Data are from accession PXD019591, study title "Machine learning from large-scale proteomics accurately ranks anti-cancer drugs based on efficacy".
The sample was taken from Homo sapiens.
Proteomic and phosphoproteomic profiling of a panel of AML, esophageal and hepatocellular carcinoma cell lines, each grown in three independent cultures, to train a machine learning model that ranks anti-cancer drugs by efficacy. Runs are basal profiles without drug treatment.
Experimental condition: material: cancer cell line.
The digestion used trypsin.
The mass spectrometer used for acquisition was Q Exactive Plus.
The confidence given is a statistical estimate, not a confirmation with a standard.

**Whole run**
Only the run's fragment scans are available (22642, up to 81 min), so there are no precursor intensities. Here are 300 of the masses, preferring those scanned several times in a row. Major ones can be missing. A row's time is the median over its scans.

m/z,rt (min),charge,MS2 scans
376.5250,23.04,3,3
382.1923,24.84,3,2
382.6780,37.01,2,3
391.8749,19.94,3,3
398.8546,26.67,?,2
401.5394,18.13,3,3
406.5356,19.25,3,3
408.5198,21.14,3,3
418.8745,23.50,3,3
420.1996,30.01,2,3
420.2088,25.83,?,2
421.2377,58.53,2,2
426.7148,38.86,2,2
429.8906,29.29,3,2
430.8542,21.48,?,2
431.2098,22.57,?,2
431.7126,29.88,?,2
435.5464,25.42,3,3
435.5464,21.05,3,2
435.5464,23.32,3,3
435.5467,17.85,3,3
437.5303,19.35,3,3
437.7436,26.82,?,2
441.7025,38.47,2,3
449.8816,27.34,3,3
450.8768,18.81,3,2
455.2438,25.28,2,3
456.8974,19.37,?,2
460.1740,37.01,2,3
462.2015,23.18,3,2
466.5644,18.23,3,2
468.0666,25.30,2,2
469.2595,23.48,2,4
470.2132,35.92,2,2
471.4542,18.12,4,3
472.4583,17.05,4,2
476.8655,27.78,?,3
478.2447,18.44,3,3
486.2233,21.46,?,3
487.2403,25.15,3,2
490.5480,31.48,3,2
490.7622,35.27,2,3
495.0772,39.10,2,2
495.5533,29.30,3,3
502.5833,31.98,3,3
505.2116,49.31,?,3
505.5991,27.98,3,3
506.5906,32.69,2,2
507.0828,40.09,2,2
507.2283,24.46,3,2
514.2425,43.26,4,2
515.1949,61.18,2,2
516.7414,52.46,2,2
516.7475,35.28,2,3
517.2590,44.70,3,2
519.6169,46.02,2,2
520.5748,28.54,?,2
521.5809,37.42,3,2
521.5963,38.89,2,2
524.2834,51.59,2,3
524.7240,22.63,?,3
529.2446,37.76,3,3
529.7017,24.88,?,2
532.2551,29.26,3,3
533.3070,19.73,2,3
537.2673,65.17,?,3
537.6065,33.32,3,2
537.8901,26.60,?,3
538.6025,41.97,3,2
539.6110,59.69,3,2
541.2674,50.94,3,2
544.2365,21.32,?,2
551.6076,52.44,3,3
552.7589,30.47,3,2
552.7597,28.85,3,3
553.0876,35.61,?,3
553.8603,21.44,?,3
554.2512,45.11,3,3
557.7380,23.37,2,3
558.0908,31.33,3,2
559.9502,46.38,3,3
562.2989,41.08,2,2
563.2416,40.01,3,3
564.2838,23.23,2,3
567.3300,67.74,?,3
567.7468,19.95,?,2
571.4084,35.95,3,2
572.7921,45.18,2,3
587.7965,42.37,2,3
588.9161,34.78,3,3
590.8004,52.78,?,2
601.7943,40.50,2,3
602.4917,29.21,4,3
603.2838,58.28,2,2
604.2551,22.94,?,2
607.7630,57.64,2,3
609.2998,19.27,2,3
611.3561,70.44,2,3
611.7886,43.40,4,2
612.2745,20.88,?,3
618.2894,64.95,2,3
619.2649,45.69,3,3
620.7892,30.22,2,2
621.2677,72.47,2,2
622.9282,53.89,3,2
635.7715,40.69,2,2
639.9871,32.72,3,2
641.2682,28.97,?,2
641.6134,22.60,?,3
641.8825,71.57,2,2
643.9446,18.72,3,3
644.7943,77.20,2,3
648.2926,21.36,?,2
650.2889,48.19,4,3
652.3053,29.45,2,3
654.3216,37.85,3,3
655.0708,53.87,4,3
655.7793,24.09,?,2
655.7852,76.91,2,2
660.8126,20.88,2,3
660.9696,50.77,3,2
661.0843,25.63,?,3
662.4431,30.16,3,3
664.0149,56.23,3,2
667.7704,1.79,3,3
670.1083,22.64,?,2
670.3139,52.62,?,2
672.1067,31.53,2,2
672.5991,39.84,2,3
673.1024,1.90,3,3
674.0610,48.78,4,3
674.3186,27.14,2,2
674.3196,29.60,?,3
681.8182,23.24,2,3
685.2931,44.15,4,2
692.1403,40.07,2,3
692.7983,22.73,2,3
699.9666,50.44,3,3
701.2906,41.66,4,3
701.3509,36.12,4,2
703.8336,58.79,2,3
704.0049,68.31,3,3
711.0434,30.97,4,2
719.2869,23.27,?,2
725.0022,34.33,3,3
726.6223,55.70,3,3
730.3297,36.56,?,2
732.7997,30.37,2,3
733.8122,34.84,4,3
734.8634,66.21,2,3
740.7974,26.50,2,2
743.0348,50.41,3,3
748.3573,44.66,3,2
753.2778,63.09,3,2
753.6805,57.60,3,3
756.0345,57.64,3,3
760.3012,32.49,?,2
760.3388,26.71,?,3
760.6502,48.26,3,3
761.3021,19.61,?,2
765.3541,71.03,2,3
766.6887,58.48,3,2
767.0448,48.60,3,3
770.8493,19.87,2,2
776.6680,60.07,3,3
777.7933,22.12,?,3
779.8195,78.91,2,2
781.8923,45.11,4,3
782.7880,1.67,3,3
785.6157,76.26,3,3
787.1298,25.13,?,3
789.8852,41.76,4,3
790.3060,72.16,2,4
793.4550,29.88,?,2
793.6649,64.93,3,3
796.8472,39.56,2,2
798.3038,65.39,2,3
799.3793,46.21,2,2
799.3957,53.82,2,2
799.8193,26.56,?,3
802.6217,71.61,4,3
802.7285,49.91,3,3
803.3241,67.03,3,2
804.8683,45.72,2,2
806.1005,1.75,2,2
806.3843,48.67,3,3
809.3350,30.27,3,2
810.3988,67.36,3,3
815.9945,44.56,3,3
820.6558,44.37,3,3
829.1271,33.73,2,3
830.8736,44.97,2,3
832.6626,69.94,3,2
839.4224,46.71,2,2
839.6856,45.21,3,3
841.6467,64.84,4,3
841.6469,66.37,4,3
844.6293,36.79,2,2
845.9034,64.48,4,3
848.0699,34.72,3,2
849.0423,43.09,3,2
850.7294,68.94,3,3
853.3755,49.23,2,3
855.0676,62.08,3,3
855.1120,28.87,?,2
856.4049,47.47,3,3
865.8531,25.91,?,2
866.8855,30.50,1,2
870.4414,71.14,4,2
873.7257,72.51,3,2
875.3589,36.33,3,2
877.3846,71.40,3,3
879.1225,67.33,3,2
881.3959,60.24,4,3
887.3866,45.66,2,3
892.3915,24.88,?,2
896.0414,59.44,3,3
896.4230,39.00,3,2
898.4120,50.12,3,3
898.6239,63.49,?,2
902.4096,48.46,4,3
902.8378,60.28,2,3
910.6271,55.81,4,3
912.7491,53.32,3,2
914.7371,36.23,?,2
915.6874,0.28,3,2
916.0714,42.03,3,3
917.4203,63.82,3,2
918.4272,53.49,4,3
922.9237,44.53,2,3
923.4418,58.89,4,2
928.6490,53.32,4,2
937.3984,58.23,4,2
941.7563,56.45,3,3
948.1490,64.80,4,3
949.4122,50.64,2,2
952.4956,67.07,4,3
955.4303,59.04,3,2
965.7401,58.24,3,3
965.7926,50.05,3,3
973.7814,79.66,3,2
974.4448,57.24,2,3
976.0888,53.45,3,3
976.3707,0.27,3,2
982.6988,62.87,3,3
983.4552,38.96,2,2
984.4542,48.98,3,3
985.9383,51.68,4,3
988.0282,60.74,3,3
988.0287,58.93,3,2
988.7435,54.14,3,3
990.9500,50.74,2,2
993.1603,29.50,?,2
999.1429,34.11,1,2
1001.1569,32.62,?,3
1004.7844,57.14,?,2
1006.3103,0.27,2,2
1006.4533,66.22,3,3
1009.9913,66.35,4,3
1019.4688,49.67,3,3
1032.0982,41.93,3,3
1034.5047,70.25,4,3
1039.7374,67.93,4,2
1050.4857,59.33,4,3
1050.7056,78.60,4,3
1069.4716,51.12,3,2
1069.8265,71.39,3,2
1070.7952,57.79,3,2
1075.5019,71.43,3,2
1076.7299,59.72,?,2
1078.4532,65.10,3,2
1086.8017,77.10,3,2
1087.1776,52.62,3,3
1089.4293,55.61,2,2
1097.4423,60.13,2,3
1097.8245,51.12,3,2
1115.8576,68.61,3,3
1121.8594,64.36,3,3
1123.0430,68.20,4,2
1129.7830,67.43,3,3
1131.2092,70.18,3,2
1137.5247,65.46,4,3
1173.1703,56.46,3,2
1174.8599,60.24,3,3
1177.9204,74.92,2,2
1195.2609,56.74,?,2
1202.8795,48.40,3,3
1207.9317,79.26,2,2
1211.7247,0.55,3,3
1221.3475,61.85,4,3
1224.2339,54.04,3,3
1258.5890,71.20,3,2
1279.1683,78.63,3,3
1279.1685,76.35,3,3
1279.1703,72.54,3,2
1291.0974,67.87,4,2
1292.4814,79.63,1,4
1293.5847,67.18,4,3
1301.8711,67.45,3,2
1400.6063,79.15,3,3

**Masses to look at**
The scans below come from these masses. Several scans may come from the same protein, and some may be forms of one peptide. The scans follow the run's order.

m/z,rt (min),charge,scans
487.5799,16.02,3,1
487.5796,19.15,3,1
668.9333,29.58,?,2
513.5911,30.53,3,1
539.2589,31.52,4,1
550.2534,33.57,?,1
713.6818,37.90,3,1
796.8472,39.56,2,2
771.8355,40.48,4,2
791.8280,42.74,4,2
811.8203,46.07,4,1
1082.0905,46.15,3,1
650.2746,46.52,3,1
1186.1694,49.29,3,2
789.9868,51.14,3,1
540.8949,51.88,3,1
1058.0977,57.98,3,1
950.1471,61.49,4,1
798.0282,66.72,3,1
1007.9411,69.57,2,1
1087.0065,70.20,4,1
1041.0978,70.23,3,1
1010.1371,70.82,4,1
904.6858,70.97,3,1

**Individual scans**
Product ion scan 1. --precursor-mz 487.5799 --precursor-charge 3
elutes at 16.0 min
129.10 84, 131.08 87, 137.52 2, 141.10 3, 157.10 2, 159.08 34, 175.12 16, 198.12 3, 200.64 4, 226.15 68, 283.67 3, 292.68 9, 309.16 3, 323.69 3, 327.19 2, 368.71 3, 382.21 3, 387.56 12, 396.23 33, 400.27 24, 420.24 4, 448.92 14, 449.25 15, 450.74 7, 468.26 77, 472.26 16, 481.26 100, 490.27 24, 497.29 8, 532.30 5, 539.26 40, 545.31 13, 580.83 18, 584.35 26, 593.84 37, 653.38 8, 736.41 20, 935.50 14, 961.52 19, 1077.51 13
Call: SAPKPQTS[Phospho]PSPKR - fair, 75%
From: Adenylyl cyclase-associated protein 1 (CAP1, Q01518), if the peptide is right
Peak identities:
m/z 131.08: a2
m/z 159.08: b2
m/z 175.12: y1
m/z 200.64: y3^2
m/z 283.67: y5-18^2
m/z 292.68: y5^2
m/z 327.19: y6-98^2
m/z 400.27: y3
m/z 490.27: y9-98^2
m/z 539.26: y9^2
m/z 584.35: y5
m/z 653.38: y6-98
m/z 1077.51: y9

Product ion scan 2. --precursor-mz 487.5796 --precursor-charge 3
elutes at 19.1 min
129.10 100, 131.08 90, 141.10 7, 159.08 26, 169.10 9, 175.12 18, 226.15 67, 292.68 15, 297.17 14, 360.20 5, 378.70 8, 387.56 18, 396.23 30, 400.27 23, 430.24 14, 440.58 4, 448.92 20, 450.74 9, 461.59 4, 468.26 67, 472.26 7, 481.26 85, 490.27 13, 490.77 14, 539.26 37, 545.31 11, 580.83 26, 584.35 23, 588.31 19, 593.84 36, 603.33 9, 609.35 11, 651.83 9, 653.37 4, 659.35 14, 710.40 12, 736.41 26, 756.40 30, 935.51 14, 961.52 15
Call: SAPKPQTS[Phospho]PSPKR - firm, 98%
From: Adenylyl cyclase-associated protein 1 (CAP1, Q01518)
Peak identities:
m/z 131.08: a2
m/z 159.08: b2
m/z 175.12: y1
m/z 292.68: y5^2
m/z 400.27: y3
m/z 490.27: y9-98^2
m/z 490.77: y9-98^2 M+1
m/z 539.26: y9^2
m/z 584.35: y5
m/z 651.83: y11^2
m/z 653.37: y6-98

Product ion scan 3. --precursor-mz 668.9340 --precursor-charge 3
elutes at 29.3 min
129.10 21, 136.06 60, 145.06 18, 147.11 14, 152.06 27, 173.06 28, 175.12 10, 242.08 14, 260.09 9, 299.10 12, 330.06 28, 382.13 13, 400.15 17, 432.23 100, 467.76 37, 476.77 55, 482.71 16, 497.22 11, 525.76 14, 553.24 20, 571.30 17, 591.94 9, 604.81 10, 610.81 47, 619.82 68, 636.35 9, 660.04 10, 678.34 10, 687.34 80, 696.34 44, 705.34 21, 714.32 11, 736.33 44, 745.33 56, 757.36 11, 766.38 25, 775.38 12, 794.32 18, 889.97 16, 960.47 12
Call: DGSGTPSRHS[Phospho]LSGSS[Phospho]PGMK - speculative, 25%; DGSGTPSRHS[Phospho]LS[Phospho]GSSPGMK - speculative, 25%; DGSGTPS[Phospho]RHSLS[Phospho]GSSPGMK - speculative, 10%; DGSGTPSRHS[Phospho]LSGS[Phospho]SPGMK - speculative, 10%
The doubt is over which residue is modified.
From: Serine/arginine repetitive matrix protein 2 (SRRM2, Q9UQ35), if the peptide is right
Peak identities, assuming the first:
m/z 129.10: y1-18
m/z 145.06: a2
m/z 147.11: y1
m/z 173.06: b2
m/z 242.08: b3-18
m/z 260.09: b3
m/z 299.10: b4-18
m/z 400.15: b5-18
m/z 432.23: y4
m/z 482.71: b10-98^2
m/z 745.33: y14-98^2
m/z 794.32: y14^2

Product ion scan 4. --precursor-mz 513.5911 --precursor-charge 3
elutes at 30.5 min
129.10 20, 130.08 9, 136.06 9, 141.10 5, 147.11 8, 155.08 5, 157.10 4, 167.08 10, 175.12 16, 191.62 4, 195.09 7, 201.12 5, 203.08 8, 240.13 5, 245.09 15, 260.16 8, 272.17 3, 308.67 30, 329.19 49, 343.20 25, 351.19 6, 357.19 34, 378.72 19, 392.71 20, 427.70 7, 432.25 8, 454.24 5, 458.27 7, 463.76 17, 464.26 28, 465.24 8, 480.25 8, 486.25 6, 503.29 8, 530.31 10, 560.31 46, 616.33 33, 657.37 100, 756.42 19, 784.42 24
Call: GHRPVS[Phospho]PAPGASGLR - firm, 99%
From: Zinc finger protein Rlf (RLF, Q13129)
Peak identities:
m/z 155.08: int. PG
m/z 175.12: y1
m/z 195.09: b2
m/z 308.67: b6-98^2
m/z 329.19: y7^2
m/z 351.19: b3
m/z 357.19: b7-98^2
m/z 392.71: b8-98^2
m/z 432.25: y4
m/z 503.29: y5
m/z 560.31: y6
m/z 616.33: b6-98
m/z 657.37: y7
m/z 784.42: b8-98

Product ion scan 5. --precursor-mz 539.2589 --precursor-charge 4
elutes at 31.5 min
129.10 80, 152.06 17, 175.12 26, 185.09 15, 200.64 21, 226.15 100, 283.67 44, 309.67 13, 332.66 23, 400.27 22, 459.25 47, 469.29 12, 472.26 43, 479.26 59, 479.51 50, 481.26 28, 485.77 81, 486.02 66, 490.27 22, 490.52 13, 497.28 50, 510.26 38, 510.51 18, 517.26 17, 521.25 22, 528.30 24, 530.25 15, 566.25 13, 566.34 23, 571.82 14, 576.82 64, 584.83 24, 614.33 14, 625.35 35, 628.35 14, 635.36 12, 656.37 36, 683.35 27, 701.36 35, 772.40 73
Call: SGPKPFSAPKPQTS[Phospho]PS[Phospho]PKR - fair, 80%; SGPKPFSAPKPQT[Phospho]SPS[Phospho]PKR - speculative, 10%
The doubt is over which residue is modified.
From: Adenylyl cyclase-associated protein 1 (CAP1, Q01518)
Peak identities, assuming the first:
m/z 175.12: y1
m/z 200.64: y3^2
m/z 283.67: y5-98^2
m/z 332.66: y5^2
m/z 400.27: y3
m/z 469.29: y4-98
m/z 490.27: b10-18^2
m/z 530.25: y9-98^2
m/z 566.34: y5-98
m/z 614.33: b6
m/z 628.35: int. PKPFSA
m/z 683.35: b7-18
m/z 701.36: b7
m/z 772.40: b8

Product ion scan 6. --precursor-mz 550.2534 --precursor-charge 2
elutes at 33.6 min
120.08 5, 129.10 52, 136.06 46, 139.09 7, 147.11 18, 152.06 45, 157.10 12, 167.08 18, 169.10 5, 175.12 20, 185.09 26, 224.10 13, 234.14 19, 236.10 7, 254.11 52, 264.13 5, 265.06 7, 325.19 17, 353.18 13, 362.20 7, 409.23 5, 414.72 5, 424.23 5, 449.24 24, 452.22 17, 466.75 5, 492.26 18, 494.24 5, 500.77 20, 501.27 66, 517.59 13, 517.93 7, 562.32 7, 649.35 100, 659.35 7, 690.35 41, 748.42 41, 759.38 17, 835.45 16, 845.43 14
Call: S[Phospho]PSVSLSQSK - firm, 99%
From: Centrosome-associated protein 350 (CEP350, Q5VT06)
Peak identities:
m/z 129.10: y1-18
m/z 147.11: y1
m/z 167.08: b2-98
m/z 185.09: int. PS
m/z 234.14: y2
m/z 254.11: b3-98
m/z 265.06: b2
m/z 353.18: b4-98
m/z 362.20: y3
m/z 409.23: y8-18^2
m/z 449.24: y4
m/z 501.27: precursor-98^2
m/z 562.32: y5
m/z 649.35: y6
m/z 748.42: y7
m/z 835.45: y8

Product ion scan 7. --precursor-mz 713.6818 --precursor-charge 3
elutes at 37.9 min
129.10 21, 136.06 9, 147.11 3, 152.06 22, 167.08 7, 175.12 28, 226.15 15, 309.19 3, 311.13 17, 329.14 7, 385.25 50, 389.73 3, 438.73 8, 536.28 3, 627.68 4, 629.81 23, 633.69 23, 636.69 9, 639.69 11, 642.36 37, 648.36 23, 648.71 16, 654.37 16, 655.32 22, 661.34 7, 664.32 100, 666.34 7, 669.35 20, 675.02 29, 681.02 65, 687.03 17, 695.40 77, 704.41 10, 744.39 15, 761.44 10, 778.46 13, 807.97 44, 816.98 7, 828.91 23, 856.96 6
Call: SGTT[Phospho]PKPVINSTPGRT[Phospho]PLR - tentative, 60%; S[Phospho]GTTPKPVINSTPGRT[Phospho]PLR - speculative, 20%; SGT[Phospho]TPKPVINSTPGRT[Phospho]PLR - speculative, 5%
The doubt is over which residue is modified.
From: Cell division cycle 5-like protein (CDC5L, Q99459)
Peak identities, assuming the first:
m/z 175.12: y1
m/z 226.15: int. PK
m/z 329.14: b4-98
m/z 385.25: y3
m/z 389.73: y7-98^2
m/z 438.73: y7^2
m/z 681.02: precursor-98^3
m/z 695.40: y13-98^2
m/z 744.39: y13^2
m/z 778.46: y7-98
m/z 807.97: y15-98^2
m/z 828.91: b16-98^2
m/z 856.96: y15^2

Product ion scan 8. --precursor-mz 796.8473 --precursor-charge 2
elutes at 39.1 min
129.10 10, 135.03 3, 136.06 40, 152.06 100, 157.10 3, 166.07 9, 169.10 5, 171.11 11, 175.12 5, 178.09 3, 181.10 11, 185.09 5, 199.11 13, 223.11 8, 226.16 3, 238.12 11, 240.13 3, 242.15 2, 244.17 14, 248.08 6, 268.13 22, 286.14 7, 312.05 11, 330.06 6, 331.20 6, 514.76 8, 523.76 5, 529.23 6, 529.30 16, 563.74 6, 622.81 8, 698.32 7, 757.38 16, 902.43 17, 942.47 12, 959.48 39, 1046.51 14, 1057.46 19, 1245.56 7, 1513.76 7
Call: YSPTSPTYS[Phospho]PTSPK - good, 85%; YSPTSPT[Phospho]YSPTSPK - speculative, 10%
The doubt is over which residue is modified.
From: DNA-directed RNA polymerase II subunit RPB1 (POLR2A, P24928)
Peak identities, assuming the first:
m/z 129.10: y1-18
m/z 223.11: a2
m/z 226.16: y2-18
m/z 244.17: y2
m/z 268.13: int. SPT-18
m/z 286.14: int. SPT
m/z 331.20: y3
m/z 523.76: y10-98^2
m/z 529.23: y9^2
m/z 529.30: y5
m/z 563.74: y10-18^2
m/z 622.81: y12-98^2
m/z 959.48: y9-98
m/z 1046.51: y10-98
m/z 1057.46: y9
m/z 1245.56: y11

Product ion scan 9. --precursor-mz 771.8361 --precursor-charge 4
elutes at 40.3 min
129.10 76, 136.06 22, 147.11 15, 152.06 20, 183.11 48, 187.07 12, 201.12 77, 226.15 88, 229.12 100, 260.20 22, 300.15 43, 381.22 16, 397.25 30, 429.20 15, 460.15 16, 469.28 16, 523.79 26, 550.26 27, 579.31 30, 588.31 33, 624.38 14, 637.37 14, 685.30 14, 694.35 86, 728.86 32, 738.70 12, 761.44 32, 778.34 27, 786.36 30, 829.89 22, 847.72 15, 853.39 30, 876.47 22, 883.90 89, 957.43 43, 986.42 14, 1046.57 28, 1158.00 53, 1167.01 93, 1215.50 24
Call: LDAEPKPC[Carbamidomethyl]SDTNSDS[Phospho]PDEGLDHNIHIK - firm, 98%
From: Zinc finger protein Rlf (RLF, Q13129)
Peak identities:
m/z 129.10: y1-18
m/z 147.11: y1
m/z 187.07: int. DA
m/z 226.15: int. PK
m/z 229.12: b2
m/z 260.20: y2
m/z 300.15: b3
m/z 381.22: y6^2
m/z 397.25: y3
m/z 429.20: b4
m/z 460.15: int. PC[Carbamidomethyl]SD
m/z 523.79: y9^2
m/z 579.31: y10-18^2
m/z 588.31: y10^2
m/z 624.38: y5
m/z 694.35: y12^2
m/z 728.86: y13-98^2
m/z 761.44: y6
m/z 829.89: y15-98^2
m/z 876.47: y7
m/z 986.42: y17^2
m/z 1046.57: y9
m/z 1167.01: y21-98^2

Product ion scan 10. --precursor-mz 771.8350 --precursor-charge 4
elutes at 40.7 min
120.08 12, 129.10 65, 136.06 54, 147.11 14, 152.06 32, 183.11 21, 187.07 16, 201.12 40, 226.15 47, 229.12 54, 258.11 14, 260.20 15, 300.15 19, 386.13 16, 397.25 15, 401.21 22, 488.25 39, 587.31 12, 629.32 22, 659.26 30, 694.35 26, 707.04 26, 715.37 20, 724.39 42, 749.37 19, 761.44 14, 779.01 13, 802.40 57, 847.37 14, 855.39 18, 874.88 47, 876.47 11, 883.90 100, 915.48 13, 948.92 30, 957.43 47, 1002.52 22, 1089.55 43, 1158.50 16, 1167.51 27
Same precursor as scan 9 and at about the same time. Recurring here: scan 9's b2, b3, y1, y2, y3, y6, y7 and y12^2.
Call: LDAEPKPC[Carbamidomethyl]SDTNSDS[Phospho]PDEGLDHNIHIK - tentative, 50%; LDAEPKPC[Carbamidomethyl]SDTNS[Phospho]DSPDEGLDHNIHIK - speculative, 15%; LDAEPKPC[Carbamidomethyl]S[Phospho]DTNSDSPDEGLDHNIHIK - speculative, 15%; LDAEPKPC[Carbamidomethyl]SDT[Phospho]NSDSPDEGLDHNIHIK - speculative, 10%
The doubt is over which residue is modified.
From: Zinc finger protein Rlf (RLF, Q13129)
Peak identities, assuming the first:
m/z 129.10: y1-18
m/z 147.11: y1
m/z 229.12: b2
m/z 260.20: y2
m/z 300.15: b3
m/z 397.25: y3
m/z 694.35: y12^2
m/z 761.44: y6
m/z 876.47: y7

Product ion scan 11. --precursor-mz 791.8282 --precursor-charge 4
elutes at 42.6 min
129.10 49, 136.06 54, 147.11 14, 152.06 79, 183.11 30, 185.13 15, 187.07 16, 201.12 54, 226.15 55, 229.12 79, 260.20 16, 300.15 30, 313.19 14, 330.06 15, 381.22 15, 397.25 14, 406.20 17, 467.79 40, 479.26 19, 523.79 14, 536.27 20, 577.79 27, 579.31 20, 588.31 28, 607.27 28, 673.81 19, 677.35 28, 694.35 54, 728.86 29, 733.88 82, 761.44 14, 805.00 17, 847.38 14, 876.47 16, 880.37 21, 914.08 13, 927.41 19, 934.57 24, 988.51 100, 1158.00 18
Call: LDAEPKPC[Carbamidomethyl]S[Phospho]DTNSDS[Phospho]PDEGLDHNIHIK - tentative, 40%; LDAEPKPC[Carbamidomethyl]SDTNS[Phospho]DS[Phospho]PDEGLDHNIHIK - speculative, 30%; LDAEPKPC[Carbamidomethyl]SDT[Phospho]NSDS[Phospho]PDEGLDHNIHIK - speculative, 20%
The doubt is over which residue is modified.
From: Zinc finger protein Rlf (RLF, Q13129)
Peak identities, assuming the first:
m/z 129.10: y1-18
m/z 147.11: y1
m/z 229.12: b2
m/z 260.20: y2
m/z 300.15: b3
m/z 381.22: y6^2
m/z 397.25: y3
m/z 523.79: y9^2
m/z 579.31: y10-18^2
m/z 588.31: y10^2
m/z 694.35: y12^2
m/z 728.86: y13-98^2
m/z 761.44: y6
m/z 876.47: y7

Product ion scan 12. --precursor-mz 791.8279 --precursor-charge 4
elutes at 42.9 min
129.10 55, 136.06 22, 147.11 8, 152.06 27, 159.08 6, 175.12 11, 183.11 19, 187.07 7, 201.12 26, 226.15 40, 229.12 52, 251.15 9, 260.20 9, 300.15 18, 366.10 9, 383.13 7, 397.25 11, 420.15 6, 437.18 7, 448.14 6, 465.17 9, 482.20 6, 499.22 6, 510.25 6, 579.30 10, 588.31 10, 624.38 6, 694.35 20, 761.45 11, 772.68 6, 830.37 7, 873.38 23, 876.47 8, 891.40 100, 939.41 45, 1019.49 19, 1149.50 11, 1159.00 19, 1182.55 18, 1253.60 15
Call: LDAEPKPC[Carbamidomethyl]S[Phospho]DTNSDS[Phospho]PDEGLDHNIHIK - speculative, 30%; LDAEPKPC[Carbamidomethyl]SDTNS[Phospho]DS[Phospho]PDEGLDHNIHIK - speculative, 25%; LDAEPKPC[Carbamidomethyl]SDT[Phospho]NSDS[Phospho]PDEGLDHNIHIK - speculative, 15%; LDAEPKPC[Carbamidomethyl]S[Phospho]DTNS[Phospho]DSPDEGLDHNIHIK - speculative, 10%
The doubt is over which residue is modified.
From: Zinc finger protein Rlf (RLF, Q13129), if the peptide is right
Peak identities, assuming the first:
m/z 129.10: y1-18
m/z 147.11: y1
m/z 201.12: a2
m/z 229.12: b2
m/z 260.20: y2
m/z 300.15: b3
m/z 397.25: y3
m/z 579.30: y10-18^2
m/z 588.31: y10^2
m/z 624.38: y5
m/z 694.35: y12^2
m/z 761.45: y6
m/z 876.47: y7

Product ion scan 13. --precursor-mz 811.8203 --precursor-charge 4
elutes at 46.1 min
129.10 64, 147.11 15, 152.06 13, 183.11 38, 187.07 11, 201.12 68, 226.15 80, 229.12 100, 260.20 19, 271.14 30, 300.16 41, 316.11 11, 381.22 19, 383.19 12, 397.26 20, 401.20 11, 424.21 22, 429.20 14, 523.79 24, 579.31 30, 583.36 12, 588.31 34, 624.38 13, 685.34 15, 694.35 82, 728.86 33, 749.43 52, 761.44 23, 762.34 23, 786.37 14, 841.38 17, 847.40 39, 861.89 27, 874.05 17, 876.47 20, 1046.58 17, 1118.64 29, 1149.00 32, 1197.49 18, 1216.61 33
Call: LDAEPKPC[Carbamidomethyl]S[Phospho]DTNS[Phospho]DS[Phospho]PDEGLDHNIHIK - tentative, 50%; LDAEPKPC[Carbamidomethyl]S[Phospho]DT[Phospho]NSDS[Phospho]PDEGLDHNIHIK - speculative, 30%; LDAEPKPC[Carbamidomethyl]SDT[Phospho]NS[Phospho]DS[Phospho]PDEGLDHNIHIK - speculative, 20%
The doubt is over which residue is modified.
From: Zinc finger protein Rlf (RLF, Q13129)
Peak identities, assuming the first:
m/z 129.10: y1-18
m/z 147.11: y1
m/z 187.07: int. DA
m/z 226.15: int. PK
m/z 229.12: b2
m/z 260.20: y2
m/z 300.16: b3
m/z 316.11: int. DAE
m/z 381.22: y6^2
m/z 397.26: y3
m/z 401.20: a4
m/z 429.20: b4
m/z 523.79: y9^2
m/z 579.31: y10-18^2
m/z 588.31: y10^2
m/z 624.38: y5
m/z 685.34: y12-18^2
m/z 694.35: y12^2
m/z 728.86: y13-98^2
m/z 761.44: y6
m/z 786.37: y14-98^2
m/z 876.47: y7

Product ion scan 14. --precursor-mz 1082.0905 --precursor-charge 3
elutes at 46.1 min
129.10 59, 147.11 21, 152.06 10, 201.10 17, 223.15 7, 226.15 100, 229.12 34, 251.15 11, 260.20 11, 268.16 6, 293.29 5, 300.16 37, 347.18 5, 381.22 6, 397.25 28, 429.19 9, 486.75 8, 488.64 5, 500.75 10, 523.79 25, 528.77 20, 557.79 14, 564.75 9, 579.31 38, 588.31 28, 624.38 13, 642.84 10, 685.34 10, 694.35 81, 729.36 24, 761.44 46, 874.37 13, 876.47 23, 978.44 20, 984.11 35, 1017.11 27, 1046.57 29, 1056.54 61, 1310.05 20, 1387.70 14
Call: LDAEPKPC[Carbamidomethyl]S[Phospho]DTNS[Phospho]DS[Phospho]PDEGLDHNIHIK - tentative, 50%; LDAEPKPC[Carbamidomethyl]S[Phospho]DT[Phospho]NSDS[Phospho]PDEGLDHNIHIK - speculative, 20%; LDAEPKPC[Carbamidomethyl]SDT[Phospho]NS[Phospho]DS[Phospho]PDEGLDHNIHIK - speculative, 15%
The doubt is over which residue is modified.
From: Zinc finger protein Rlf (RLF, Q13129)
Peak identities, assuming the first:
m/z 129.10: y1-18
m/z 147.11: y1
m/z 223.15: int. IH-28
m/z 226.15: int. PK
m/z 229.12: b2
m/z 251.15: int. IH
m/z 260.20: y2
m/z 300.16: b3
m/z 381.22: y6^2
m/z 397.25: y3
m/z 429.19: b4
m/z 523.79: y9^2
m/z 579.31: y10-18^2
m/z 588.31: y10^2
m/z 624.38: y5
m/z 685.34: y12-18^2
m/z 694.35: y12^2
m/z 761.44: y6
m/z 876.47: y7
m/z 1046.57: y9
m/z 1387.70: y12

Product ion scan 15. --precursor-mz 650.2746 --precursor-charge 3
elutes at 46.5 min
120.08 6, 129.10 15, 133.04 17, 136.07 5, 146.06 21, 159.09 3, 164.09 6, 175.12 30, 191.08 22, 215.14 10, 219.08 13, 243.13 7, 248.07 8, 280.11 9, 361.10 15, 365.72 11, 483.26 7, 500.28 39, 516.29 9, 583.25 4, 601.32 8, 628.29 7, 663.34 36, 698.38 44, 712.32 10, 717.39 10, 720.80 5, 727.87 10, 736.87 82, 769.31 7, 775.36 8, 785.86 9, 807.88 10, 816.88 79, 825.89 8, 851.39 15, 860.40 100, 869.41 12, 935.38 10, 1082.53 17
Call: MSC[Carbamidomethyl]FSRPSMS[Phospho]PTPLDR - good, 85%; MSC[Carbamidomethyl]FSRPS[Phospho]MSPTPLDR - speculative, 15%
The doubt is over which residue is modified.
From: Serine/arginine repetitive matrix protein 2 (SRRM2, Q9UQ35)
Peak identities, assuming the first:
m/z 120.08: imm. F
m/z 133.04: imm. C(cam)
m/z 175.12: y1
m/z 191.08: a2
m/z 219.08: b2
m/z 248.07: int. SC[Carbamidomethyl]
m/z 361.10: b3-18
m/z 483.26: y4-17
m/z 500.28: y4
m/z 663.34: y12-98^2
m/z 698.38: y6
m/z 712.32: y12^2
m/z 736.87: y13-98^2
m/z 769.31: b6
m/z 785.86: y13^2
m/z 816.88: y14-98^2
m/z 860.40: y15-98^2
m/z 935.38: b8-18
m/z 1082.53: y10-98

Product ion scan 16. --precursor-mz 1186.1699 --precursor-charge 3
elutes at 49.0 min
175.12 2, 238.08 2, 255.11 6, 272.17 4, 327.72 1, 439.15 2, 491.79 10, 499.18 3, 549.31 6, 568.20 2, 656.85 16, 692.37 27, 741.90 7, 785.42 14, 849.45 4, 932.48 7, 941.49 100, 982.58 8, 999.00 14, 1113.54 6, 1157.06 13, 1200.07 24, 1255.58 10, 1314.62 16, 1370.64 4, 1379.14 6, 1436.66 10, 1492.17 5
Call: DSSGQEDETQS[Phospho]SNDDPSQSVASQDAQEIIRPR - fair, 70%; DSSGQEDET[Phospho]QSSNDDPSQSVASQDAQEIIRPR - speculative, 15%; DSSGQEDETQSS[Phospho]NDDPSQSVASQDAQEIIRPR - speculative, 5%
The doubt is over which residue is modified.
From: Mesoderm induction early response protein 1 (MIER1, Q8N108)
Peak identities, assuming the first:
m/z 175.12: y1
m/z 272.17: y2
m/z 327.72: y5^2
m/z 491.79: y8^2
m/z 549.31: y9^2
m/z 656.85: y11^2
m/z 692.37: y12^2
m/z 741.90: y13^2
m/z 785.42: y14^2
m/z 849.45: y15^2
m/z 932.48: y17-18^2
m/z 941.49: y17^2
m/z 982.58: y8
m/z 999.00: y18^2
m/z 1113.54: y20^2
m/z 1157.06: y21^2
m/z 1255.58: y23-98^2
m/z 1370.64: y25-98^2

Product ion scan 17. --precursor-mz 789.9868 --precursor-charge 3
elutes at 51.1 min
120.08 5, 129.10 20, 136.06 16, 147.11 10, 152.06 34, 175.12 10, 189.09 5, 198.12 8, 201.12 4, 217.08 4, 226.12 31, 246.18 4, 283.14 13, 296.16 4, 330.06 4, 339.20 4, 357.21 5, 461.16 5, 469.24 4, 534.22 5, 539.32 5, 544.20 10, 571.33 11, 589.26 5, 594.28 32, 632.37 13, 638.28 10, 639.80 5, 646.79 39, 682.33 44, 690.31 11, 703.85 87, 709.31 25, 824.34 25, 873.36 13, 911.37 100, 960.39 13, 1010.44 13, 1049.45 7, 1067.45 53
Call: DTTS[Phospho]FEDISPQGVSDDSSTGSR - tentative, 55%; DTT[Phospho]SFEDISPQGVSDDSSTGSR - speculative, 30%; DTTSFEDIS[Phospho]PQGVSDDSSTGSR - speculative, 10%
The doubt is over which residue is modified.
From: Girdin (CCDC88A, Q3V6T2)
Peak identities, assuming the first:
m/z 120.08: imm. F
m/z 175.12: y1
m/z 189.09: a2
m/z 198.12: int. PQ-28
m/z 201.12: int. IS
m/z 217.08: b2
m/z 226.12: int. PQ
m/z 283.14: int. PQG
m/z 469.24: int. PQGVS
m/z 534.22: b5-98
m/z 589.26: y12-18^2
m/z 594.28: y6
m/z 638.28: y13-17^2
m/z 646.79: y13^2
m/z 690.31: y14^2
m/z 709.31: y7
m/z 824.34: y8
m/z 911.37: y9
m/z 1010.44: y10
m/z 1049.45: y11-18
m/z 1067.45: y11

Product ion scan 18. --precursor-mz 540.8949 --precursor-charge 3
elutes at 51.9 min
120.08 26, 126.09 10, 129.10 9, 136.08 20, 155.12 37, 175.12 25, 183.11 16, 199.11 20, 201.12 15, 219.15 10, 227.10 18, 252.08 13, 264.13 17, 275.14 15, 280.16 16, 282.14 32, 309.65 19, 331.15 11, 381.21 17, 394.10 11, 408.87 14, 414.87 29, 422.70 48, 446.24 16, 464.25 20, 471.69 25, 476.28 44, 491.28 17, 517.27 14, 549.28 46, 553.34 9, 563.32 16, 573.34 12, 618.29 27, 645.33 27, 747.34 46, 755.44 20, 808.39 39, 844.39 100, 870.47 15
Call: S[Phospho]LPTTVPES[Phospho]PNYR - tentative, 45%; SLPTT[Phospho]VPES[Phospho]PNYR - speculative, 25%; SLPT[Phospho]TVPES[Phospho]PNYR - speculative, 25%
The doubt is over which residue is modified.
From: La-related protein 1 (LARP1, Q6PKG0)
Peak identities, assuming the first:
m/z 136.08: imm. Y
m/z 175.12: y1
m/z 183.11: b2-98
m/z 199.11: int. PT
m/z 201.12: int. TV
m/z 227.10: int. PE
m/z 275.14: y4^2
m/z 280.16: b3-98
m/z 309.65: y5-98^2
m/z 381.21: b4-98
m/z 394.10: int. PES[Phospho]
m/z 422.70: y7-98^2
m/z 471.69: y7^2
m/z 549.28: y4
m/z 618.29: y5-98
m/z 747.34: y6-98
m/z 844.39: y7-98

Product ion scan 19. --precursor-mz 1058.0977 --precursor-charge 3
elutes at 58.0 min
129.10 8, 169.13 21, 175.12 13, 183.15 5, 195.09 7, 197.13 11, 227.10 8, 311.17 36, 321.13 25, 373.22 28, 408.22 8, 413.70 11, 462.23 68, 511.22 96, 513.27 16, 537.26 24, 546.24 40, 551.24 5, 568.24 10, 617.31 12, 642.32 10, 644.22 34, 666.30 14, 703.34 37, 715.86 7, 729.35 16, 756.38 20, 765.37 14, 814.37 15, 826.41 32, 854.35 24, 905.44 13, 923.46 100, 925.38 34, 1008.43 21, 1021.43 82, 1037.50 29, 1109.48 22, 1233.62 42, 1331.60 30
Call: HGGS[Phospho]PQPLATT[Phospho]PLS[Phospho]QEPVNPPSEAS[Phospho]PTR - fair, 70%; HGGS[Phospho]PQPLAT[Phospho]TPLS[Phospho]QEPVNPPSEAS[Phospho]PTR - speculative, 25%
The doubt is over which residue is modified.
From: Serine/arginine repetitive matrix protein 2 (SRRM2, Q9UQ35)
Peak identities, assuming the first:
m/z 169.13: int. PV-28
m/z 175.12: y1
m/z 195.09: b2
m/z 197.13: int. PV
m/z 227.10: int. EP
m/z 311.17: int. PVN
m/z 321.13: b4-98
m/z 373.22: y3
m/z 408.22: int. PVNP
m/z 413.70: y8-98^2
m/z 462.23: y9-98^2
m/z 511.22: y9^2
m/z 513.27: y5-98
m/z 546.24: b6-98
m/z 568.24: y10^2
m/z 617.31: y12-98^2
m/z 642.32: y6-98
m/z 644.22: b6
m/z 666.30: y12^2
m/z 729.35: y7-98
m/z 756.38: b8-98
m/z 826.41: y8-98
m/z 854.35: b8
m/z 923.46: y9-98
m/z 1008.43: b10-18
m/z 1021.43: y9
m/z 1037.50: y10-98
m/z 1109.48: b11-98
m/z 1233.62: y12-98
m/z 1331.60: y12

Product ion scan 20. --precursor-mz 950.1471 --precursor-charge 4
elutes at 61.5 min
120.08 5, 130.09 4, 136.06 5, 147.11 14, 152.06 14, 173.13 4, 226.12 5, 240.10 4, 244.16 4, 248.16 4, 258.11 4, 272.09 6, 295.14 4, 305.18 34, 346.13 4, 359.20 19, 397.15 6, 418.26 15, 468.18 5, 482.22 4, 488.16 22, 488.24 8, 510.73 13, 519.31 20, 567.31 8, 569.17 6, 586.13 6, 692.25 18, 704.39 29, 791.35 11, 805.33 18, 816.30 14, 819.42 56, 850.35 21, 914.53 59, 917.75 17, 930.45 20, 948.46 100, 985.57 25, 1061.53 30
Call: SDS[Phospho]SEGFLQLPHQDSQDSSS[Phospho]VGSNSLEDGQTLGTK - speculative, 10%; SDS[Phospho]SEGFLQLPHQDS[Phospho]QDSSSVGSNSLEDGQTLGTK - speculative, 10%; SDS[Phospho]SEGFLQLPHQDSQDS[Phospho]SSVGSNSLEDGQTLGTK - speculative, 10%; SDS[Phospho]SEGFLQLPHQDSQDSS[Phospho]SVGSNSLEDGQTLGTK - speculative, 10%
The doubt is over which residue is modified.
From: Girdin (CCDC88A, Q3V6T2), if the peptide is right
Peak identities, assuming the first:
m/z 120.08: imm. F
m/z 130.09: y1-17
m/z 147.11: y1
m/z 248.16: y2
m/z 272.09: b3-98
m/z 305.18: y3
m/z 346.13: int. GSNS
m/z 418.26: y4
m/z 468.18: int. HQDS
m/z 488.16: b5-98
m/z 519.31: y5
m/z 586.13: b5
m/z 692.25: b7-98
m/z 704.39: y7
m/z 805.33: b8-98
m/z 819.42: y8
m/z 930.45: y9-18
m/z 948.46: y9
m/z 1061.53: y10

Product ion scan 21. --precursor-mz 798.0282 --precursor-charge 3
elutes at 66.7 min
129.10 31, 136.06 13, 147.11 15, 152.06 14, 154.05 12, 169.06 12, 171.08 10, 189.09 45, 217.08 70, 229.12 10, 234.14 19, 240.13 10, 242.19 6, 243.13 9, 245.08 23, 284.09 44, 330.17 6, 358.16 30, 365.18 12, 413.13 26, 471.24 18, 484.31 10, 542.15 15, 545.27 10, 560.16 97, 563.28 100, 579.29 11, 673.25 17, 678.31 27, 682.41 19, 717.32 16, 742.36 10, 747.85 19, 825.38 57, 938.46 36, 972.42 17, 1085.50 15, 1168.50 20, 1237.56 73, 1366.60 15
Call: SEIDELIKEPS[Phospho]VDDYMGMIK - good, 90%
From: Interferon regulatory factor 8 (IRF8, Q02556)
Peak identities:
m/z 129.10: y1-18
m/z 147.11: y1
m/z 189.09: a2
m/z 217.08: b2
m/z 242.19: y2-18
m/z 330.17: b3
m/z 358.16: int. EID
m/z 471.24: int. IDEL
m/z 484.31: int. ELIK
m/z 579.29: y5
m/z 742.36: y6
m/z 747.85: y13-98^2
m/z 972.42: y8
m/z 1237.56: y11-98
m/z 1366.60: y12-98

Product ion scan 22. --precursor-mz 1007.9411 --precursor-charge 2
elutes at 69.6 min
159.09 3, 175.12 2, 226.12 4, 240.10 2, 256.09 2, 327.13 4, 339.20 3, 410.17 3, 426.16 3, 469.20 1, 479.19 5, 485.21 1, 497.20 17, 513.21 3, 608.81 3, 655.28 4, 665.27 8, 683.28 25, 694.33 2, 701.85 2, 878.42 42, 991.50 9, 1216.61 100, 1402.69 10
Call: S[Phospho]TSEGAWPQLPSGLSMMR - tentative, 40%; STS[Phospho]EGAWPQLPSGLSMMR - speculative, 35%; ST[Phospho]SEGAWPQLPSGLSMMR - speculative, 15%
The doubt is over which residue is modified.
From: Gasdermin-D (GSDMD, P57764)
Peak identities, assuming the first:
m/z 159.09: imm. W
m/z 175.12: y1
m/z 226.12: int. PQ
m/z 339.20: int. PQL
m/z 608.81: y11^2
m/z 694.33: y6
m/z 701.85: y12^2
m/z 878.42: y8
m/z 991.50: y9
m/z 1216.61: y11
m/z 1402.69: y12

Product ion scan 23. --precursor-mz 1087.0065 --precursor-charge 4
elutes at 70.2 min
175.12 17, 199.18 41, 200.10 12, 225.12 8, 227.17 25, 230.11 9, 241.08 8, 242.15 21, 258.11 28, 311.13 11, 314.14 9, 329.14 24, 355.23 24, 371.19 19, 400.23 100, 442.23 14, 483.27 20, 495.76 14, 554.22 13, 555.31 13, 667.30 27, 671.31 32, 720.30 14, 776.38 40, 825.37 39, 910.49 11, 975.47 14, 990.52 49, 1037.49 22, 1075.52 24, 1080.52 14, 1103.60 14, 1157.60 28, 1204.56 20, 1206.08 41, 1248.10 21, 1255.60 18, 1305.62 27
Call: ILQEAQNLMALTNVDT[Phospho]PLKGGLNT[Phospho]PLHESDFSGVT[Phospho]PQR - tentative, 40%; ILQEAQNLMALT[Phospho]NVDT[Phospho]PLKGGLNTPLHESDFSGVT[Phospho]PQR - speculative, 35%; ILQEAQNLMALT[Phospho]NVDTPLKGGLNT[Phospho]PLHESDFSGVT[Phospho]PQR - speculative, 10%
The doubt is over which residue is modified.
From: Cell division cycle 5-like protein (CDC5L, Q99459)
Peak identities, assuming the first:
m/z 175.12: y1
m/z 199.18: a2
m/z 200.10: int. AQ
m/z 227.17: b2
m/z 230.11: int. QE-28
m/z 242.15: int. LQ
m/z 258.11: int. QE
m/z 311.13: int. QEA-18
m/z 314.14: int. AQN
m/z 329.14: int. QEA
m/z 355.23: b3
m/z 371.19: int. LQE
m/z 400.23: y3
m/z 442.23: int. LQEA
m/z 483.27: y4-98
m/z 555.31: b5
m/z 671.31: y12-98^2
m/z 720.30: y12^2
m/z 776.38: y14-98^2
m/z 825.37: y14^2
m/z 910.49: b8
m/z 1075.52: y10-98
m/z 1204.56: y11-98

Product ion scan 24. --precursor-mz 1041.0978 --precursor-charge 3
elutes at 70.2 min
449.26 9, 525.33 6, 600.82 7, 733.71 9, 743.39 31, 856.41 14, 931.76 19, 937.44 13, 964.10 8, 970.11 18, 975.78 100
Call: DQDS[Phospho]S[Phospho]DDERALEDWVSSETSALPRPR - tentative, 50%
From: DDB1- and CUL4-associated factor 8 (DCAF8, Q5TAQ9), if the peptide is right
Peak identities:
m/z 449.26: y8^2
m/z 525.33: y4
m/z 600.82: y11^2
m/z 743.39: y13^2
m/z 856.41: y15-18^2

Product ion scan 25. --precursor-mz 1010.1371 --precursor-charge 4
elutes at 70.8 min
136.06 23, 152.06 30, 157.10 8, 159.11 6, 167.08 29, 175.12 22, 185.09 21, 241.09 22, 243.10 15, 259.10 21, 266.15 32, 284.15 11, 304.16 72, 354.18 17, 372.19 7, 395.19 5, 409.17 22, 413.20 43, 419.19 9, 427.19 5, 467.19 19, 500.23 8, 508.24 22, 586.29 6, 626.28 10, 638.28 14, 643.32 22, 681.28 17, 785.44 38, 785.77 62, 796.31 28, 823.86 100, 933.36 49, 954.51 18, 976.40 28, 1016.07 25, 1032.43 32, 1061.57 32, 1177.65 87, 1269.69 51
Call: [Acetyl]-AEPSVESSS[Phospho]PGGSATS[Phospho]DDHEFDPSADMLVHDFDDER - speculative, 15%; [Acetyl]-AEPSVESS[Phospho]S[Phospho]PGGSATSDDHEFDPSADMLVHDFDDER - speculative, 10%; [Acetyl]-AEPSVESSS[Phospho]PGGS[Phospho]ATSDDHEFDPSADMLVHDFDDER - speculative, 10%; [Acetyl]-AEPSVES[Phospho]SS[Phospho]PGGSATSDDHEFDPSADMLVHDFDDER - speculative, 10%
The doubt is over which residue is modified.
From: Mesoderm induction early response protein 1 (MIER1, Q8N108), if the peptide is right
Peak identities, assuming the first:
m/z 175.12: y1
m/z 243.10: b2
m/z 304.16: y2
m/z 409.17: b4-18
m/z 413.20: int. EPSV
m/z 419.19: y3
m/z 427.19: b4
m/z 467.19: y7^2
m/z 500.23: int. PSVES
m/z 508.24: b5-18
m/z 681.28: y5
m/z 796.31: y6
m/z 823.86: y14^2
m/z 933.36: y7
m/z 1032.43: y8

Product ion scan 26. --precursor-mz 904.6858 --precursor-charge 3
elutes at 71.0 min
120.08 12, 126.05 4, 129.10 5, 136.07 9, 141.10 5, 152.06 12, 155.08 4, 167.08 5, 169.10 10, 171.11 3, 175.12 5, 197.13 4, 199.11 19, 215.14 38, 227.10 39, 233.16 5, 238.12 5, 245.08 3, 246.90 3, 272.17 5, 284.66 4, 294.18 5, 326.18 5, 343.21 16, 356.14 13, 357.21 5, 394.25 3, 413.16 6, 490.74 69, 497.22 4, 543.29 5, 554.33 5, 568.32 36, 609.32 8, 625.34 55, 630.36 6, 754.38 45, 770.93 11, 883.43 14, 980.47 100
Call: LFPEFDDS[Phospho]DY[Phospho]DEVPEEGPGAPAR - good, 90%
From: Arf-GAP with Rho-GAP domain, ANK repeat and PH domain-containing protein 1 (ARAP1, Q96P48)
Peak identities:
m/z 120.08: imm. F
m/z 155.08: int. GP
m/z 175.12: y1
m/z 197.13: int. VP
m/z 199.11: int. PE-28
m/z 227.10: int. PE
m/z 233.16: a2
m/z 245.08: int. DE
m/z 284.66: y6^2
m/z 326.18: y3-17
m/z 343.21: y3
m/z 356.14: int. PEE
m/z 413.16: int. PEEG
m/z 490.74: y10^2
m/z 568.32: y6
m/z 625.34: y7
m/z 754.38: y8
m/z 883.43: y9
m/z 980.47: y10

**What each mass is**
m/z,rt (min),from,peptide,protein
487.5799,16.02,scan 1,SAPKPQTS[Phospho]PSPKR (uncertain),"CAP1, if the peptide is right"
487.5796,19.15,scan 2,SAPKPQTS[Phospho]PSPKR,CAP1
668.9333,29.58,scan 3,DGSGTPSRHS[Phospho]LSGSS[Phospho]PGMK (only a guess),"SRRM2, if the peptide is right"
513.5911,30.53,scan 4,GHRPVS[Phospho]PAPGASGLR,RLF
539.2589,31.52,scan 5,SGPKPFSAPKPQTS[Phospho]PS[Phospho]PKR (site uncertain),CAP1
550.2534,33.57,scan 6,S[Phospho]PSVSLSQSK,CEP350
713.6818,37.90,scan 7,SGTT[Phospho]PKPVINSTPGRT[Phospho]PLR (site uncertain),CDC5L
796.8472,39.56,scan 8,YSPTSPTYS[Phospho]PTSPK (site uncertain),POLR2A
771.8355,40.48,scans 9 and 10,LDAEPKPC[Carbamidomethyl]SDTNSDS[Phospho]PDEGLDHNIHIK,RLF
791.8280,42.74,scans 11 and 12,LDAEPKPC[Carbamidomethyl]S[Phospho]DTNSDS[Phospho]PDEGLDHNIHIK (site uncertain),RLF
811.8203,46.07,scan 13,LDAEPKPC[Carbamidomethyl]S[Phospho]DTNS[Phospho]DS[Phospho]PDEGLDHNIHIK (site uncertain),RLF
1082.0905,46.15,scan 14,LDAEPKPC[Carbamidomethyl]S[Phospho]DTNS[Phospho]DS[Phospho]PDEGLDHNIHIK (site uncertain),RLF
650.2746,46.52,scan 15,MSC[Carbamidomethyl]FSRPSMS[Phospho]PTPLDR (site uncertain),SRRM2
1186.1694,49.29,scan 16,DSSGQEDETQS[Phospho]SNDDPSQSVASQDAQEIIRPR (site uncertain),MIER1
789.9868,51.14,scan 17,DTTS[Phospho]FEDISPQGVSDDSSTGSR (site uncertain),CCDC88A
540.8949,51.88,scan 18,S[Phospho]LPTTVPES[Phospho]PNYR (site uncertain),LARP1
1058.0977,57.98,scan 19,HGGS[Phospho]PQPLATT[Phospho]PLS[Phospho]QEPVNPPSEAS[Phospho]PTR (site uncertain),SRRM2
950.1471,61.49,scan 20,SDS[Phospho]SEGFLQLPHQDSQDSSS[Phospho]VGSNSLEDGQTLGTK (only a guess),"CCDC88A, if the peptide is right"
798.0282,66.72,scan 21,SEIDELIKEPS[Phospho]VDDYMGMIK,IRF8
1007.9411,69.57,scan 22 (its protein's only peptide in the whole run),S[Phospho]TSEGAWPQLPSGLSMMR (site uncertain),GSDMD (rests on one peptide)
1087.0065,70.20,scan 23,ILQEAQNLMALTNVDT[Phospho]PLKGGLNT[Phospho]PLHESDFSGVT[Phospho]PQR (site uncertain),CDC5L
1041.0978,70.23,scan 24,DQDS[Phospho]S[Phospho]DDERALEDWVSSETSALPRPR (only a guess),"DCAF8, if the peptide is right"
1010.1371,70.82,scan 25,[Acetyl]-AEPSVESSS[Phospho]PGGSATS[Phospho]DDHEFDPSADMLVHDFDDER (only a guess),"MIER1, if the peptide is right"
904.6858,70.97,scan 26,LFPEFDDS[Phospho]DY[Phospho]DEVPEEGPGAPAR,ARAP1

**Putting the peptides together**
- Scans 2 and 5: 2 peptides of Adenylyl cyclase-associated protein 1 (CAP1, Q01518). These scans cover residues 295-313 of its 475 residues. Scan 1 may belong here too.
- Scans 4, 9, 10, 11, 13 and 14: 2 peptides of Zinc finger protein Rlf (RLF, Q13129). These scans cover residues 36-50 and 1008-1034 of its 1914 residues. Scan 12 may belong here too.
- Scans 7 and 23: 2 peptides of Cell division cycle 5-like protein (CDC5L, Q99459). These scans cover residues 362-399 and 427-445 of its 802 residues.
- Scans 15 and 19: 2 peptides of Serine/arginine repetitive matrix protein 2 (SRRM2, Q9UQ35). These scans cover residues 374-401 and 2114-2129 of its 2752 residues. Scan 3 may belong here too.